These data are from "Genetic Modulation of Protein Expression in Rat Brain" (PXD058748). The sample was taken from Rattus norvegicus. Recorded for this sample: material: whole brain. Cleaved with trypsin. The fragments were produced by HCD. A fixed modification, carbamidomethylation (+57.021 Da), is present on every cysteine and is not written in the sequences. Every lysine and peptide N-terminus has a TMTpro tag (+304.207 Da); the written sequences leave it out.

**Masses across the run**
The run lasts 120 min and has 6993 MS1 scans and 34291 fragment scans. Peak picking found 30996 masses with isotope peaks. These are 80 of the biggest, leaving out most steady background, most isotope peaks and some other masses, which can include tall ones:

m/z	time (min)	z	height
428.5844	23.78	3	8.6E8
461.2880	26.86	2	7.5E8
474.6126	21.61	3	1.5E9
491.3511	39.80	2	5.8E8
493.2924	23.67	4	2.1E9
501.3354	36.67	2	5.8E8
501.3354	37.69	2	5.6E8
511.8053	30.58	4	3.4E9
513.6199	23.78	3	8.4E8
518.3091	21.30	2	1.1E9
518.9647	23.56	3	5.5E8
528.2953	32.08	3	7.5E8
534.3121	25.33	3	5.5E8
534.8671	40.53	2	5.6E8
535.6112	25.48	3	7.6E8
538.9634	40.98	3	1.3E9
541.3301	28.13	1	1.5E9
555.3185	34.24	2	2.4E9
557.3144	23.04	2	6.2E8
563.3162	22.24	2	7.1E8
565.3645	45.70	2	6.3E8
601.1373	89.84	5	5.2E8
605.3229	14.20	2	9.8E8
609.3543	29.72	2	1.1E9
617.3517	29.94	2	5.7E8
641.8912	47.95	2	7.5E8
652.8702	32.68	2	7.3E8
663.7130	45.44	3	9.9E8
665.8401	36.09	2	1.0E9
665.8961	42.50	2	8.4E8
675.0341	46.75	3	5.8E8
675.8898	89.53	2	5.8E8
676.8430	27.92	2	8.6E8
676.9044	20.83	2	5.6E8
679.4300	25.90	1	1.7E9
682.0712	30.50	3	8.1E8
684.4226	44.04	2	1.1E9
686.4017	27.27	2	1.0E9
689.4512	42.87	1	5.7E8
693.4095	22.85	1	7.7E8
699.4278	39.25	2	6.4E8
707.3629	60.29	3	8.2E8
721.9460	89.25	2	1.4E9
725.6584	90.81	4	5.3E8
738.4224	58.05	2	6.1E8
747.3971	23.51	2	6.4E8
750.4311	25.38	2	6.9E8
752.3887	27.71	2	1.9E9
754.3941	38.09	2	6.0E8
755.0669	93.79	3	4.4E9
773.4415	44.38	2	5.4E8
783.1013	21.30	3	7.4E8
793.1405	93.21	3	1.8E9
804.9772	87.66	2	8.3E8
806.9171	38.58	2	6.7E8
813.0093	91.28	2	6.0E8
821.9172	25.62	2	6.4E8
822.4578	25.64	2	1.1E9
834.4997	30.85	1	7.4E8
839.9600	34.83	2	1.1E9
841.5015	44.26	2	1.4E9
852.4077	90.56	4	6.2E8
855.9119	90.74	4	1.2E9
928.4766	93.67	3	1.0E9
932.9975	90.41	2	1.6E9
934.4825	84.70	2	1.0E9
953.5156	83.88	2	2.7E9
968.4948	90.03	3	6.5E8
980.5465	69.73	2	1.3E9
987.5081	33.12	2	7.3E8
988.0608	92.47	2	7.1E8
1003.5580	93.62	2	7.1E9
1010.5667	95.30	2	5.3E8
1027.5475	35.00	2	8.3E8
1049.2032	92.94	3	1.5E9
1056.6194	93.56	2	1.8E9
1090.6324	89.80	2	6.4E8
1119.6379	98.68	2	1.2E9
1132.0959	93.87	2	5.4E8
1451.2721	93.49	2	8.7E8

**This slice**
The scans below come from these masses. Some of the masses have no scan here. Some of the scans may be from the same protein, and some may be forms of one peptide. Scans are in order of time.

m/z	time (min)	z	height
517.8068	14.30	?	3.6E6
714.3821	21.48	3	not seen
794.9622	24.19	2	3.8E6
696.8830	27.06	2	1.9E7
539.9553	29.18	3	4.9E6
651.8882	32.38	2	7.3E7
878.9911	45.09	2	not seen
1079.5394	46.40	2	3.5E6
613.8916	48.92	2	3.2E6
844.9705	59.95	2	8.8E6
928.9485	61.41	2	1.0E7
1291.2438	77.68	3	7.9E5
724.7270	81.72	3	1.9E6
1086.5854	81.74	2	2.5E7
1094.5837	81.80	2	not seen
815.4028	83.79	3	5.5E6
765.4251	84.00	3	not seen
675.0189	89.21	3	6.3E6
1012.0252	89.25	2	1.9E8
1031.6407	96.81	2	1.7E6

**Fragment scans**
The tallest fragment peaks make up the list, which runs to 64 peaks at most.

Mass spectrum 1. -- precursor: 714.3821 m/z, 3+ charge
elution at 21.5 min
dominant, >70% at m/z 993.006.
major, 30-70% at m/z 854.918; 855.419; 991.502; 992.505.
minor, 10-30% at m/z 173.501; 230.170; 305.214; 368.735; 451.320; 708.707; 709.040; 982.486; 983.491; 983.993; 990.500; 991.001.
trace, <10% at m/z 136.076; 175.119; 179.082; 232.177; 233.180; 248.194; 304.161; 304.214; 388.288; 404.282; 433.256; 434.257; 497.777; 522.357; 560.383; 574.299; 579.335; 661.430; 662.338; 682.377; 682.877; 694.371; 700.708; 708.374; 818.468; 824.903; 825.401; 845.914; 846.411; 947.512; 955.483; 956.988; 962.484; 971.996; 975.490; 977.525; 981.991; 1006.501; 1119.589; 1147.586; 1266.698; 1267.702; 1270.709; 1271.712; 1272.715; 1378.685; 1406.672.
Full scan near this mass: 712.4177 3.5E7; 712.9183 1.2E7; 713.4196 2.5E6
Assigned peaks: 451.320 y1, 304.214 y2 2+, 368.735 y3 2+, 433.256 y4 2+, 497.777 y5 2+, 662.338 y8 2+, 404.282 b1, 560.383 b2, 818.468 b4, 947.512 b5, 1147.586 b7, 574.299 b7 2+, 845.914 b11 2+, 977.525 y5-NH3, 661.430 a3, 1119.589 a7, 708.374 precursor-H2O 3+, 708.707 precursor-NH3 3+, 305.214 whole tag, 709.040 precursor-NH3 3+ M+1, 846.411 b11 2+ M+1
Candidate peptides: {"VREEEAEEEERK": "highly likely"}
From: Interferon-induced GTP-binding protein Mx2 (Mx2, P18589) (or a close relative)

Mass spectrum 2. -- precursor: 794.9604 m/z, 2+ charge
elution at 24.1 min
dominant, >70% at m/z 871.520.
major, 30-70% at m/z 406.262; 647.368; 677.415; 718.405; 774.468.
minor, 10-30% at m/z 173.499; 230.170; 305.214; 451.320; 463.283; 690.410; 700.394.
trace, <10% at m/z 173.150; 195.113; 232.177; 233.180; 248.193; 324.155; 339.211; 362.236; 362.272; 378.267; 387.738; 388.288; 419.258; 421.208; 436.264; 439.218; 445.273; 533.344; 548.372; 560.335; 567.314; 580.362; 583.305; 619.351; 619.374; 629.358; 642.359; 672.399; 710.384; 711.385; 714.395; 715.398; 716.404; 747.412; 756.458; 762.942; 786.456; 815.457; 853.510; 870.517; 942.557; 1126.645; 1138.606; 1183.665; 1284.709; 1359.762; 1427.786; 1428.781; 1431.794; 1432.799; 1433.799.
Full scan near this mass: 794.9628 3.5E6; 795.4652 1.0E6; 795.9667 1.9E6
Assigned peaks: 451.320 y1, 580.362 y2, 677.415 y3, 774.468 y4, 871.520 y5, 436.264 y5 2+, 942.557 y6, 1126.645 y8, 1183.665 y9, 406.262 b1, 463.283 b2, 560.335 b3, 647.368 b4, 718.405 b5, 815.457 b6, 1138.606 b9, 756.458 y4-H2O, 853.510 y5-H2O, 445.273 b2-H2O, 629.358 b4-H2O, 700.394 b5-H2O, 378.267 a1, 619.374 a4, 690.410 a5, 786.456 precursor-NH3 2+, 195.113 int. PP, 324.155 int. PPE, 421.208 int. PPPE, 305.214 whole tag
Candidate peptides: {"TGPSAPPPEK": "almost certain"}
From: Potassium channel subfamily K member 4 (Kcnk4, G3V8V5)

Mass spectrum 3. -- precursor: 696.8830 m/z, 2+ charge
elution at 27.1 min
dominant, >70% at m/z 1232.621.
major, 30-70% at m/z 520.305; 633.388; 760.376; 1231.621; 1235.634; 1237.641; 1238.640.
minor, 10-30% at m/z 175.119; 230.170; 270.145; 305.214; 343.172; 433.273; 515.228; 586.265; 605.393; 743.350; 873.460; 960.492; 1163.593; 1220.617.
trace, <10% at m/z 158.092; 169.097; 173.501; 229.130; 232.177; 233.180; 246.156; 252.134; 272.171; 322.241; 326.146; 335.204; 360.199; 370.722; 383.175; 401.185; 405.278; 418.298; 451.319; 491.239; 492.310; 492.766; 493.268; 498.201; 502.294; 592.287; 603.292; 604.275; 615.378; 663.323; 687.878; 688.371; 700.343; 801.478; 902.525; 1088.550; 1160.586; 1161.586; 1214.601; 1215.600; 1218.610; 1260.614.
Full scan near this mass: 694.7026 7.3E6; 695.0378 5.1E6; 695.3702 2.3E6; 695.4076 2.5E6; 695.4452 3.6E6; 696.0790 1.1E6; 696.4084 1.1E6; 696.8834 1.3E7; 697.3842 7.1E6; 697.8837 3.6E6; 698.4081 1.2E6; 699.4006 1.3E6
Assigned peaks: 175.119 y1, 246.156 y2, 360.199 y3, 491.239 y4, 592.287 y5, 663.323 y6, 760.376 y7, 873.460 y8, 960.492 y9, 433.273 b1, 520.305 b2, 633.388 b3, 801.478 b5, 902.525 b6, 158.092 y1-NH3, 229.130 y2-NH3, 343.172 y3-NH3, 743.350 y7-NH3, 502.294 b2-H2O, 615.378 b3-H2O, 405.278 a1, 492.310 a2, 605.393 a3, 687.878 precursor-H2O 2+, 688.371 precursor-NH3 2+, 169.097 int. PA, 252.134 int. PAT-H2O, 270.145 int. PAT, 401.185 int. PATM, 515.228 int. PATMN, 586.265 int. PATMNA, 305.214 whole tag
Candidate peptides: {"QSIPATMNAR": "almost certain"}
From: Tenascin-R (Tnr, Q05546)

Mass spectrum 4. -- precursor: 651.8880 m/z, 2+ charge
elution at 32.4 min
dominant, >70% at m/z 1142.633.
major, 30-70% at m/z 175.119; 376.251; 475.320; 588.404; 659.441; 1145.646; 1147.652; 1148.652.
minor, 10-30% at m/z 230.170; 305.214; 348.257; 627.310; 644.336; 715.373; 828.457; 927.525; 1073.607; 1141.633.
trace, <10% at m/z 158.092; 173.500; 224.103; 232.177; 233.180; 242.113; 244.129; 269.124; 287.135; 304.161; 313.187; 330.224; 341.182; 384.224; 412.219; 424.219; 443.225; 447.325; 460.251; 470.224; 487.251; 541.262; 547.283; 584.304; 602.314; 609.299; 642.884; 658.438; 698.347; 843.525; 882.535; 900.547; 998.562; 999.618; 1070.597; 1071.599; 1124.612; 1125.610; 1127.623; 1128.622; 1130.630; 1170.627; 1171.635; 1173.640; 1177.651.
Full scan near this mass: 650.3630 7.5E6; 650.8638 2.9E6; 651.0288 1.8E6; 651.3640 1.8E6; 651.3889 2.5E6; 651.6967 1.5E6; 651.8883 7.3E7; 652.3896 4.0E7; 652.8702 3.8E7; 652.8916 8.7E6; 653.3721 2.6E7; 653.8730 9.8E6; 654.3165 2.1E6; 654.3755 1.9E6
Assigned peaks: 175.119 y1, 304.161 y2, 460.251 y4, 547.283 y5, 644.336 y6, 715.373 y7, 828.457 y8, 927.525 y9, 376.251 b1, 475.320 b2, 588.404 b3, 659.441 b4, 843.525 b6, 900.547 b7, 999.618 b8, 158.092 y1-NH3, 287.135 y2-NH3, 443.225 y4-NH3, 627.310 y6-NH3, 698.347 y7-NH3, 882.535 b7-H2O, 348.257 a1, 447.325 a2, 642.884 precursor-H2O 2+, 224.103 int. PSG-H2O, 242.113 int. PSG, 244.129 int. SGV, 341.182 int. PSGV, 470.224 int. PSGVE, 305.214 whole tag
Candidate peptides: {"AVIAPSGVER": "almost certain"}
From: NADH dehydrogenase [ubiquinone] 1 beta subcomplex subunit 11, mitochondrial (Ndufb11, A6JZT7)

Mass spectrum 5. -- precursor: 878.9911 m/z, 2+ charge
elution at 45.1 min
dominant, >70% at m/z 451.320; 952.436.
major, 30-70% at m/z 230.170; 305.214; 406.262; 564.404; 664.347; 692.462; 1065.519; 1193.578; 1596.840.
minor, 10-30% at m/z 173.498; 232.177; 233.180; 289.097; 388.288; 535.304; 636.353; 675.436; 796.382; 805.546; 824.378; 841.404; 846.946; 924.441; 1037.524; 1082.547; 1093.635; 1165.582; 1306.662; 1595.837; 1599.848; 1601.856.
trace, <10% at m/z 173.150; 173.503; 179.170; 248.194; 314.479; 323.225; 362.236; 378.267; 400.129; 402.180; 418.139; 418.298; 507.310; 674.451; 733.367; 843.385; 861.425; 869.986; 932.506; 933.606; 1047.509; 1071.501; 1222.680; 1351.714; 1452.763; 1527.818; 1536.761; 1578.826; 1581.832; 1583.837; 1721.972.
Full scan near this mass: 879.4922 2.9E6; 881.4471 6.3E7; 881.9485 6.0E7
Assigned peaks: 451.320 y1, 564.404 y2, 692.462 y3, 805.546 y4, 933.606 y5, 1093.635 y6, 1222.680 y7, 1351.714 y8, 406.262 b1, 535.304 b2, 664.347 b3, 824.378 b4, 952.436 b5, 1065.519 b6, 1193.578 b7, 1306.662 b8, 674.451 y3-H2O, 675.436 y3-NH3, 1047.509 b6-H2O, 378.267 a1, 507.310 a2, 636.353 a3, 796.382 a4, 924.441 a5, 1037.524 a6, 1165.582 a7, 869.986 precursor-H2O 2+, 289.097 int. CQ, 400.129 int. ECQ-H2O, 402.180 int. CQL, 418.139 int. ECQ, 305.214 whole tag
Candidate peptides: {"TEECQLQLK": "almost certain"}
From: Protein phosphatase 1 regulatory subunit 21 (Ppp1r21, F1LYZ8)

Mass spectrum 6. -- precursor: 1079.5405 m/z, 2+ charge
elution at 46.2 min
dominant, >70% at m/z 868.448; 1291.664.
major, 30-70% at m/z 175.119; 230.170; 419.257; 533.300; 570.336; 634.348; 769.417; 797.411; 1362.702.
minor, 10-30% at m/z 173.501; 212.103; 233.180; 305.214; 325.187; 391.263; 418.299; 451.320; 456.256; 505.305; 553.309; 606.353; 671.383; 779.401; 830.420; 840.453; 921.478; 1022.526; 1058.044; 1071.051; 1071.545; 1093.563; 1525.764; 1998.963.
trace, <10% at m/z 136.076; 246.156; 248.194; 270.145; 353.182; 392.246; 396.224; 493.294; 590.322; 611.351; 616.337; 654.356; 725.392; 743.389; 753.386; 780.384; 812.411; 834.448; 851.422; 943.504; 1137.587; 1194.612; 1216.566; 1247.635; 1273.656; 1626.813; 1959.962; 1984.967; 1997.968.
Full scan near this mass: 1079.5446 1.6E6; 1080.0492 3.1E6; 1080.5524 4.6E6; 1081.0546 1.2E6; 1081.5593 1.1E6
Assigned peaks: 451.320 y1, 611.351 y2, 725.392 y3, 392.246 b1, 493.294 b2, 743.389 b4, 830.420 b5, 943.504 b6, 812.411 b5-H2O, 136.076 Y immonium, 305.214 whole tag
Candidate peptides: {"STYSSLPDDYNCK": "highly likely"}
From: Large ribosomal subunit protein mL42 (Mrpl42, P0C2B9)
Probably mixed in: NNTYAPTATSYTPNLAR (2+, m/z 1080.05): 175.119 y1, 246.156 y2, 533.300 b2, 570.336 y5, 634.348 b3, 671.383 y6, 797.411 b4, 834.448 y7, 868.448 b5, 921.478 y8, 1022.526 y9, 1093.563 y10, 1137.587 b8, 1194.612 y11, 1291.664 y12, 1362.702 y13, 1525.764 y14, 1626.813 y15

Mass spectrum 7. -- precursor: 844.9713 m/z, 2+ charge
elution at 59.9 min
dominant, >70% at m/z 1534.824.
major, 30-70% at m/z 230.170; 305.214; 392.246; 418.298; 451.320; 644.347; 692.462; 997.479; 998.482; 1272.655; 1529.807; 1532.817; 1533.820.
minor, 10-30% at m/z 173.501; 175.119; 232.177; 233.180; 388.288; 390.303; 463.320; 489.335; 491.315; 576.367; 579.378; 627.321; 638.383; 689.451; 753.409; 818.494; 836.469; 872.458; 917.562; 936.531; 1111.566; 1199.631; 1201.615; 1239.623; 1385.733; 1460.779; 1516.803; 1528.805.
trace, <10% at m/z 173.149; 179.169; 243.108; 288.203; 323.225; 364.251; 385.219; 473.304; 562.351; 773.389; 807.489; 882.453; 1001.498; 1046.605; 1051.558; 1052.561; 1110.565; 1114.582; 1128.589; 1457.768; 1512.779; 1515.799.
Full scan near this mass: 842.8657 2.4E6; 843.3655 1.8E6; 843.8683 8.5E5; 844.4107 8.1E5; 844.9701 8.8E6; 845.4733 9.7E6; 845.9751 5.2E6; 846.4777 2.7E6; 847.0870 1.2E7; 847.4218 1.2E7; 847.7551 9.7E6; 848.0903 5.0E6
Assigned peaks: 451.320 y1, 579.378 y2, 692.462 y3, 807.489 y4, 936.531 y5, 1051.558 y6, 392.246 b1, 491.315 b2, 638.383 b3, 753.409 b4, 882.453 b5, 997.479 b6, 1110.565 b7, 562.351 y2-NH3, 473.304 b2-H2O, 364.251 a1, 463.320 a2, 305.214 whole tag
Candidate peptides: {"SVFDEDLQK": "almost certain"}
From: Protein phosphatase 1 regulatory subunit 21 (Ppp1r21, F1LYZ8)
Probably mixed in: IASLEVENQNLR (2+, m/z 845.48): 175.119 y1, 288.203 y2, 489.335 b2, 576.367 b3, 644.347 y5, 689.451 b4, 773.389 y6, 818.494 b5, 872.458 y7, 917.562 b6, 1001.498 y8, 1046.605 b7, 1114.582 y9, 1201.615 y10, 1272.655 y11

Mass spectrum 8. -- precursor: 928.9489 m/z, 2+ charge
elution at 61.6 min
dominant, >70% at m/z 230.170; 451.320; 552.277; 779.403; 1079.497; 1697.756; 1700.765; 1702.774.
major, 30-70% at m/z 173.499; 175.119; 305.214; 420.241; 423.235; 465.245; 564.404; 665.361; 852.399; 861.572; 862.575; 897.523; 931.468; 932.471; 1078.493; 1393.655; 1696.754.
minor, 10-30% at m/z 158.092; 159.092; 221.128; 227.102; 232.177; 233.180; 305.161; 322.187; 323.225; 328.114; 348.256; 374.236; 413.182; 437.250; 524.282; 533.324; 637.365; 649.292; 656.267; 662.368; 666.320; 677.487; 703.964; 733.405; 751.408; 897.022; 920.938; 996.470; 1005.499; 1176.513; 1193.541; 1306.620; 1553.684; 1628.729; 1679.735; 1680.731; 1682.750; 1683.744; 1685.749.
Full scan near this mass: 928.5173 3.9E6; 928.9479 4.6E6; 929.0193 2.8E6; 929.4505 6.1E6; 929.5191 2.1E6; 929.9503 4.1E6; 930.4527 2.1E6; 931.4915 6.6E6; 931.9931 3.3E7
Assigned peaks: 175.119 y1, 322.187 y2, 423.235 y3, 666.320 y5, 852.399 y6, 1078.493 y8, 465.245 b1, 552.277 b2, 665.361 b3, 779.403 b4, 1005.499 b6, 158.092 y1-NH3, 305.161 y2-NH3, 649.292 y5-NH3, 437.250 a1, 524.282 a2, 637.365 a3, 751.408 a4, 413.182 int. PEW, 656.267 int. PEWNE, 159.092 W immonium, 305.214 whole tag
Candidate peptides: {"CSLNPEWNETFR": "almost certain"}
From: Protein kinase C beta type (Prkcb, P68403)

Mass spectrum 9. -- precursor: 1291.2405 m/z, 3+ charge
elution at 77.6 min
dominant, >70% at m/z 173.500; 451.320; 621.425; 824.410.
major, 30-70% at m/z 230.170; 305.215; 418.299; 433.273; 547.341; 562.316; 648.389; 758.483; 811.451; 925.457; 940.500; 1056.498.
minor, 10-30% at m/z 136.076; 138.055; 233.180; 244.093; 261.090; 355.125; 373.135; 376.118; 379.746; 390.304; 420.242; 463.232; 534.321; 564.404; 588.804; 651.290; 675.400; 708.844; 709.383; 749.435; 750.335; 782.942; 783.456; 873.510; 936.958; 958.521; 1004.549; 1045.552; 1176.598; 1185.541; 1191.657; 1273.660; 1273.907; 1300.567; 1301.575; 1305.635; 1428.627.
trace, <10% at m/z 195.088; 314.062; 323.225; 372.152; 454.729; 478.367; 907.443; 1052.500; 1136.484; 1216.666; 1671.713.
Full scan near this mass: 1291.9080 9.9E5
Assigned peaks: 451.320 y1, 564.404 y2, 621.425 y3, 758.483 y4, 379.746 y4 2+, 873.510 y5, 1004.549 y6, 1176.598 y8, 588.804 y8 2+, 1305.635 y9, 433.273 b1, 562.316 b2, 709.383 b3, 824.410 b4, 925.457 b5, 1056.498 b6, 1185.541 b7, 1300.567 b8, 1428.627 b9, 1671.713 b12, 708.844 y10-NH3 2+, 907.443 b5-H2O, 534.321 a2, 195.088 int. HG, 244.093 int. DQ, 261.090 int. ME, 355.125 int. EDQ-H2O, 372.152 int. QDQ, 373.135 int. EDQ, 376.118 int. MED, 136.076 Y immonium, 305.215 whole tag, 1301.575 b8 M+1
Candidate peptides: {"QEFDTMEDQAGDYTM[+15.9949]LQDQEGDMDHGLK": "almost certain"}
From: Microtubule-associated protein tau (Mapt, P19332)

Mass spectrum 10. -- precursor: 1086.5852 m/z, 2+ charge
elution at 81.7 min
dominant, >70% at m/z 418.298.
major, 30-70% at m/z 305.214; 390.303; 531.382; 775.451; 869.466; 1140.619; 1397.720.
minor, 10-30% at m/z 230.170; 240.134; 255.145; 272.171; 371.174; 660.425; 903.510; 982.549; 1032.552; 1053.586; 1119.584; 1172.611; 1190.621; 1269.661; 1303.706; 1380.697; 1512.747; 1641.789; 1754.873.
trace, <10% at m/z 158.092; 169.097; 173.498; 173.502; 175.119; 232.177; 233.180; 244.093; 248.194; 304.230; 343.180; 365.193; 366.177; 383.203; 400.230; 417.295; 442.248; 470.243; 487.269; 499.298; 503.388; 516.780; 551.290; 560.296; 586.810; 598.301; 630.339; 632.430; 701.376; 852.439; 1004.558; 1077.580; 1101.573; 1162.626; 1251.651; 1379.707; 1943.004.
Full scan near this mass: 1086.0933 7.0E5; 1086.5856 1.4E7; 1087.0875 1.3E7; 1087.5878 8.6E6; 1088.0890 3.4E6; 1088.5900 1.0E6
Assigned peaks: 175.119 y1, 272.171 y2, 400.230 y3, 499.298 y4, 630.339 y5, 701.376 y6, 869.466 y8, 982.549 y9, 1053.586 y10, 1140.619 y11, 1269.661 y12, 1397.720 y13, 1512.747 y14, 1641.789 y15, 1754.873 y16, 418.298 b1, 531.382 b2, 660.425 b3, 775.451 b4, 903.510 b5, 1032.552 b6, 1119.584 b7, 1190.621 b8, 1303.706 b9, 158.092 y1-NH3, 255.145 y2-NH3, 383.203 y3-NH3, 852.439 y8-NH3, 1251.651 y12-H2O, 1379.707 y13-H2O, 1380.697 y13-NH3, 1101.573 b7-H2O, 1172.611 b8-H2O, 390.303 a1, 503.388 a2, 632.430 a3, 1004.558 a6, 1162.626 a8, 1077.580 precursor-H2O 2+, 169.097 int. PA, 240.134 int. PAA, 244.093 int. DQ, 371.174 int. PAAM, 470.243 int. PAAMV, 598.301 int. PAAMVQ, 305.214 whole tag
Candidate peptides: {"ILEDQESALPAAMVQPR": "almost certain"}
From: 6-phosphogluconolactonase (Pgls, P85971)

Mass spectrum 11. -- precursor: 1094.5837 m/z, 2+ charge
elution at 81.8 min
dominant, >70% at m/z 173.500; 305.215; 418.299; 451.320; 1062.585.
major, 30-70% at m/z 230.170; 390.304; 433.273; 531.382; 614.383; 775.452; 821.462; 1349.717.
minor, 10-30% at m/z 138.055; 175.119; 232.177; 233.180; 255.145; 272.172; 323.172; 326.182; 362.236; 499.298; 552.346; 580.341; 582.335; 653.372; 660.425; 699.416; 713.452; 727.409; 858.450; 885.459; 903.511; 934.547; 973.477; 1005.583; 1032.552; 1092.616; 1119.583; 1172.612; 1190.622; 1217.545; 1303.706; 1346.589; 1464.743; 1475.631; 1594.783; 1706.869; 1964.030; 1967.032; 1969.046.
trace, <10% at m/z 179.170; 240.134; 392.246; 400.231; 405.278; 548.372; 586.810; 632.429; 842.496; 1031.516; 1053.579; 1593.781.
Relative to scan 10, the neutral mass is about 16.00 Da heavier. Shared peaks include that scan's b6, b7, b8, b9, y1, y2, y3 and y4. Moved by the same mass: that scan's y8 to 885.459.
Assigned peaks: 175.119 y1, 272.172 y2, 400.231 y3, 499.298 y4, 885.459 y8, 418.299 b1, 531.382 b2, 660.425 b3, 775.452 b4, 903.511 b5, 1032.552 b6, 1119.583 b7, 1190.622 b8, 1303.706 b9, 255.145 y2-NH3, 582.335 y5-CH4SO, 653.372 y6-CH4SO, 821.462 y8-CH4SO, 934.547 y9-CH4SO, 1005.583 y10-CH4SO, 1092.616 y11-CH4SO, 1349.717 y13-CH4SO, 1464.743 y14-CH4SO, 1593.781 y15-CH4SO, 1706.869 y16-CH4SO, 1172.612 b8-H2O, 390.304 a1, 632.429 a3, 1062.585 precursor-CH4SO 2+, 240.134 int. PAA, 305.215 whole tag, 1594.783 y15-CH4SO M+1
Candidate peptides: {"ILEDQESALPAAM[+15.9949]VQPR": "almost certain"}
From: 6-phosphogluconolactonase (Pgls, P85971)

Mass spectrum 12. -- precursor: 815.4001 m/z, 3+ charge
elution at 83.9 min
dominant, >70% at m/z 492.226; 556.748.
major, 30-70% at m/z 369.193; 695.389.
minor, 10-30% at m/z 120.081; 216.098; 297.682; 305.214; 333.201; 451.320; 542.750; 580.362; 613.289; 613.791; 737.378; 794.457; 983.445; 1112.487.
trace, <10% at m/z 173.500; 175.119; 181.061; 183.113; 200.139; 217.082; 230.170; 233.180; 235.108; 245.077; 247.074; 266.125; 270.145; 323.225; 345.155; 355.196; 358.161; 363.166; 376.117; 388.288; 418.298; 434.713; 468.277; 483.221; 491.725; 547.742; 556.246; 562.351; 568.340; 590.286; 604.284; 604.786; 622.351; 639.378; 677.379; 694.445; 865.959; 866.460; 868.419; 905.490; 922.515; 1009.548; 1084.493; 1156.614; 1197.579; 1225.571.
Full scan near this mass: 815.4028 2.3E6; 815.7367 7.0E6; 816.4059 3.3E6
Assigned peaks: 451.320 y1, 580.362 y2, 695.389 y3, 794.457 y4, 922.515 y5, 1009.548 y6, 1156.614 y7, 468.277 b1, 562.351 y2-H2O, 677.379 y3-H2O, 905.490 y5-NH3, 868.419 b5-CH4SO, 345.155 int. FSQ-H2O, 363.166 int. FSQ, 120.081 F immonium, 305.214 whole tag
Candidate peptides: {"YMADM[+15.9949]NELFSQVDEK": "about even", "YM[+15.9949]ADMNELFSQVDEK": "about even"}
Too few site-determining ions to place the modification firmly.
From: E3 ubiquitin-protein ligase CHIP (Stub1, A6HD62)

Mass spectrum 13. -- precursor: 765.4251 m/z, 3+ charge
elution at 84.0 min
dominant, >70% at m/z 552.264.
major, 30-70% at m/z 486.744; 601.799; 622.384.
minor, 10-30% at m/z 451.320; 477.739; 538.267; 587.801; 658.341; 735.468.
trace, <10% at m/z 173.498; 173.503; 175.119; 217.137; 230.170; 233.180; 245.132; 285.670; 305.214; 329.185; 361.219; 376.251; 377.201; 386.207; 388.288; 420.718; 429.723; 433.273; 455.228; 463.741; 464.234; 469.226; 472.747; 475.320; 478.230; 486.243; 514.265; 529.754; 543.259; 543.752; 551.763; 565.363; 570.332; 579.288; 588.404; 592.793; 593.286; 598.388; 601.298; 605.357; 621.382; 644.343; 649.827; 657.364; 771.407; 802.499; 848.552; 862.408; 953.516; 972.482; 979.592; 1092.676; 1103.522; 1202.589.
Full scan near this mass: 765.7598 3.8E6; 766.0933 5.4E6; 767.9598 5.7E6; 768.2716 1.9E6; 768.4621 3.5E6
Assigned peaks: 451.320 y1, 565.363 y2, 622.384 y3, 735.468 y4, 848.552 y5, 979.592 y6, 1092.676 y7, 433.273 b1, 570.332 b2, 285.670 b2 2+, 657.364 b3, 329.185 b3 2+, 771.407 b4, 386.207 b4 2+, 429.723 b5 2+, 972.482 b6, 486.744 b6 2+, 1103.522 b7, 552.264 b7 2+, 1202.589 b8, 601.799 b8 2+, 658.341 b9 2+, 605.357 y3-NH3, 377.201 b4-H2O 2+, 420.718 b5-H2O 2+, 477.739 b6-H2O 2+, 478.230 b6-NH3 2+, 543.259 b7-H2O 2+, 543.752 b7-NH3 2+, 592.793 b8-H2O 2+, 593.286 b8-NH3 2+, 649.827 b9-NH3 2+, 217.137 int. IM-CO, 245.132 int. IM, 305.214 whole tag
Candidate peptides: {"QHSNSNMVIMLIGNK": "almost certain"}
From: Ras-related protein Rab-2A (Rab2a, P05712)

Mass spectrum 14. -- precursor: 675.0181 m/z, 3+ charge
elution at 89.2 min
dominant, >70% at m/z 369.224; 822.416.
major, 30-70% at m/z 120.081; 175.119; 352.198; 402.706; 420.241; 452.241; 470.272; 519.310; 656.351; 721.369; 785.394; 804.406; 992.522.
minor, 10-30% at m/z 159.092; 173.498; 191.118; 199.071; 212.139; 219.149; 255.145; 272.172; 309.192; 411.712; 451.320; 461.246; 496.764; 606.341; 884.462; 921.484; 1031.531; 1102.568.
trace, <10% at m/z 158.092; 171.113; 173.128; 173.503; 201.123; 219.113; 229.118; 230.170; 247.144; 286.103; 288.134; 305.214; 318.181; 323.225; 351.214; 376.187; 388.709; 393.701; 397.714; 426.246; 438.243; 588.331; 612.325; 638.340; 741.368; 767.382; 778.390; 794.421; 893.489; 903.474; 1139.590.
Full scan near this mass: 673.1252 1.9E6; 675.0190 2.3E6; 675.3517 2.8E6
Assigned peaks: 175.119 y1, 272.172 y2, 369.224 y3, 470.272 y4, 656.351 y5, 785.394 y6, 884.462 y7, 1031.531 y8, 1102.568 y9, 420.241 b1, 519.310 b2, 606.341 b3, 721.369 b4, 822.416 b5, 921.484 b6, 992.522 b7, 1139.590 b8, 158.092 y1-NH3, 255.145 y2-NH3, 351.214 y3-H2O, 352.198 y3-NH3, 638.340 y5-H2O, 767.382 y6-H2O, 588.331 b3-H2O, 804.406 b5-H2O, 903.474 b6-H2O, 794.421 a5, 893.489 a6, 171.113 int. VA, 173.128 int. TV-CO, 191.118 int. AF-CO, 201.123 int. TV, 219.113 int. AF, 219.149 int. FV-CO, 229.118 int. VE, 247.144 int. FV, 288.134 int. WT, 318.181 int. VAF, 376.187 int. FVE, 120.081 F immonium, 159.092 W immonium, 305.214 whole tag
Candidate peptides: {"DVSDTVAFVEWTPPR": "almost certain"}
From: Tenascin-R (Tnr, Q05546)

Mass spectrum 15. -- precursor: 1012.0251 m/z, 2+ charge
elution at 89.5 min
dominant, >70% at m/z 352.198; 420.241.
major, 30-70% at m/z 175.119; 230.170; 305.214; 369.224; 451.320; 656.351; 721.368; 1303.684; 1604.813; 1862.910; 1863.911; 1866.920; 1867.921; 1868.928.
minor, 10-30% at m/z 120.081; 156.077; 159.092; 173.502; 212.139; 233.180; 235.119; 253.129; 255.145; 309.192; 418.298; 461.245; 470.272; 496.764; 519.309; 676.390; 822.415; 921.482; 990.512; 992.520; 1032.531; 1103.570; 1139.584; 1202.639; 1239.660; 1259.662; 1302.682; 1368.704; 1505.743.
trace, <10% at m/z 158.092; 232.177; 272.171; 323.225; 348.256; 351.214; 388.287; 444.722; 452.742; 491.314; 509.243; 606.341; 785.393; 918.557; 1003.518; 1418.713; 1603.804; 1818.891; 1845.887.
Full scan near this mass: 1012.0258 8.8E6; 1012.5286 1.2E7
Same neutral mass as scan 14, in a different charge state and at about the same time. The peaks in common include scan 14's b7, b8, y1, y2, y3, y4, y5 and y6.
Assigned peaks: 175.119 y1, 272.171 y2, 369.224 y3, 470.272 y4, 656.351 y5, 785.393 y6, 1302.682 y11, 1603.804 y14, 420.241 b1, 519.309 b2, 606.341 b3, 721.368 b4, 822.415 b5, 921.482 b6, 992.520 b7, 1139.584 b8, 158.092 y1-NH3, 255.145 y2-NH3, 351.214 y3-H2O, 352.198 y3-NH3, 491.314 a2, 1003.518 precursor-NH3 2+, 120.081 F immonium, 159.092 W immonium, 305.214 whole tag
Candidate peptides: {"DVSDTVAFVEWTPPR": "almost certain"}
From: Tenascin-R (Tnr, Q05546)

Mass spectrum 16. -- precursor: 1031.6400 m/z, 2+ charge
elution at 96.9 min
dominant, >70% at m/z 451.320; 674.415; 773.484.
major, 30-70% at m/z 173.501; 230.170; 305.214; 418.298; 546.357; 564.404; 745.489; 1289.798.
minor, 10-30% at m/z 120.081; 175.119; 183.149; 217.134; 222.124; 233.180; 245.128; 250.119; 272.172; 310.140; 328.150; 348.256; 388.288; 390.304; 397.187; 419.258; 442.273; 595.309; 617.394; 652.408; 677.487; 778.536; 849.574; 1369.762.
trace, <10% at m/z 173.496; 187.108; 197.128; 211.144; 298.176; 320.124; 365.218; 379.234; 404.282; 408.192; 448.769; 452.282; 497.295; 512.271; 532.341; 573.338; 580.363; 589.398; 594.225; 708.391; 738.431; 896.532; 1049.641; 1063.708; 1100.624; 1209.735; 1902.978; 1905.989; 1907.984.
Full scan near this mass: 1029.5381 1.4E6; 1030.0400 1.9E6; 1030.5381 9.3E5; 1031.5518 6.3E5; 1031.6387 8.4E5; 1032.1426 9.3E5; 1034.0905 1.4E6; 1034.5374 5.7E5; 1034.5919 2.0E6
Assigned peaks: 451.320 y1, 564.404 y2, 677.487 y3, 778.536 y4, 849.574 y5, 1063.708 y7, 1289.798 y9, 418.298 b1, 546.357 b2, 617.394 b3, 674.415 b4, 773.484 b5, 1100.624 b8, 390.304 a1, 589.398 a3, 745.489 a5, 197.128 int. VP, 310.140 int. PET-H2O, 328.150 int. PET, 512.271 int. PETIA, 305.214 whole tag
Candidate peptides: {"LQAGVPETIATLLK": "almost certain"}
From: Phospholipid-transporting ATPase (Atp8a2, A0A8I5ZQP3)

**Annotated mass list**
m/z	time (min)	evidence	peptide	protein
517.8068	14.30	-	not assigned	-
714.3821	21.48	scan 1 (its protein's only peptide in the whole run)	VREEEAEEEERK	Mx2 (or a close relative) (rests on one peptide)
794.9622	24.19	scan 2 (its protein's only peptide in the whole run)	TGPSAPPPEK	Kcnk4 (rests on one peptide)
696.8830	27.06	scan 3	QSIPATMNAR	Tnr
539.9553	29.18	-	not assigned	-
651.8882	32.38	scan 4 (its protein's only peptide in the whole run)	AVIAPSGVER	Ndufb11 (rests on one peptide)
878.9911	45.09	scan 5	TEECQLQLK	Ppp1r21
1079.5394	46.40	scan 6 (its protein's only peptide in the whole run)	STYSSLPDDYNCK	Mrpl42 (rests on one peptide)
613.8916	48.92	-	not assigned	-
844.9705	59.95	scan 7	SVFDEDLQK	Ppp1r21
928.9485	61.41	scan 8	CSLNPEWNETFR	Prkcb
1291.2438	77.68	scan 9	QEFDTMEDQAGDYTM[+15.9949]LQDQEGDMDHGLK	Mapt
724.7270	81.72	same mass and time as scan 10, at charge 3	ILEDQESALPAAMVQPR	Pgls
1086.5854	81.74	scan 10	ILEDQESALPAAMVQPR	Pgls
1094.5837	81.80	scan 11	ILEDQESALPAAM[+15.9949]VQPR	Pgls
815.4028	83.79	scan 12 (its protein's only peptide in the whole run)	YMADM[+15.9949]NELFSQVDEK (site uncertain)	Stub1 (rests on one peptide)
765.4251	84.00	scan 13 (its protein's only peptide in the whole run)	QHSNSNMVIMLIGNK	Rab2a (rests on one peptide)
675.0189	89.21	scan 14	DVSDTVAFVEWTPPR	Tnr
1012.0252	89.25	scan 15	DVSDTVAFVEWTPPR	Tnr
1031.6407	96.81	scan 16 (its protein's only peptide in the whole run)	LQAGVPETIATLLK	Atp8a2 (rests on one peptide)

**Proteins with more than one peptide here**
- Scans 3, 14 and 15: 2 peptides of Tenascin-R (Tnr, Q05546). These scans cover residues 513-527 and 673-682 of its 1356 residues.
- Scans 5 and 7: 2 peptides of Protein phosphatase 1 regulatory subunit 21 (Ppp1r21, F1LYZ8). These scans cover residues 106-114 and 197-205 of its 780 residues.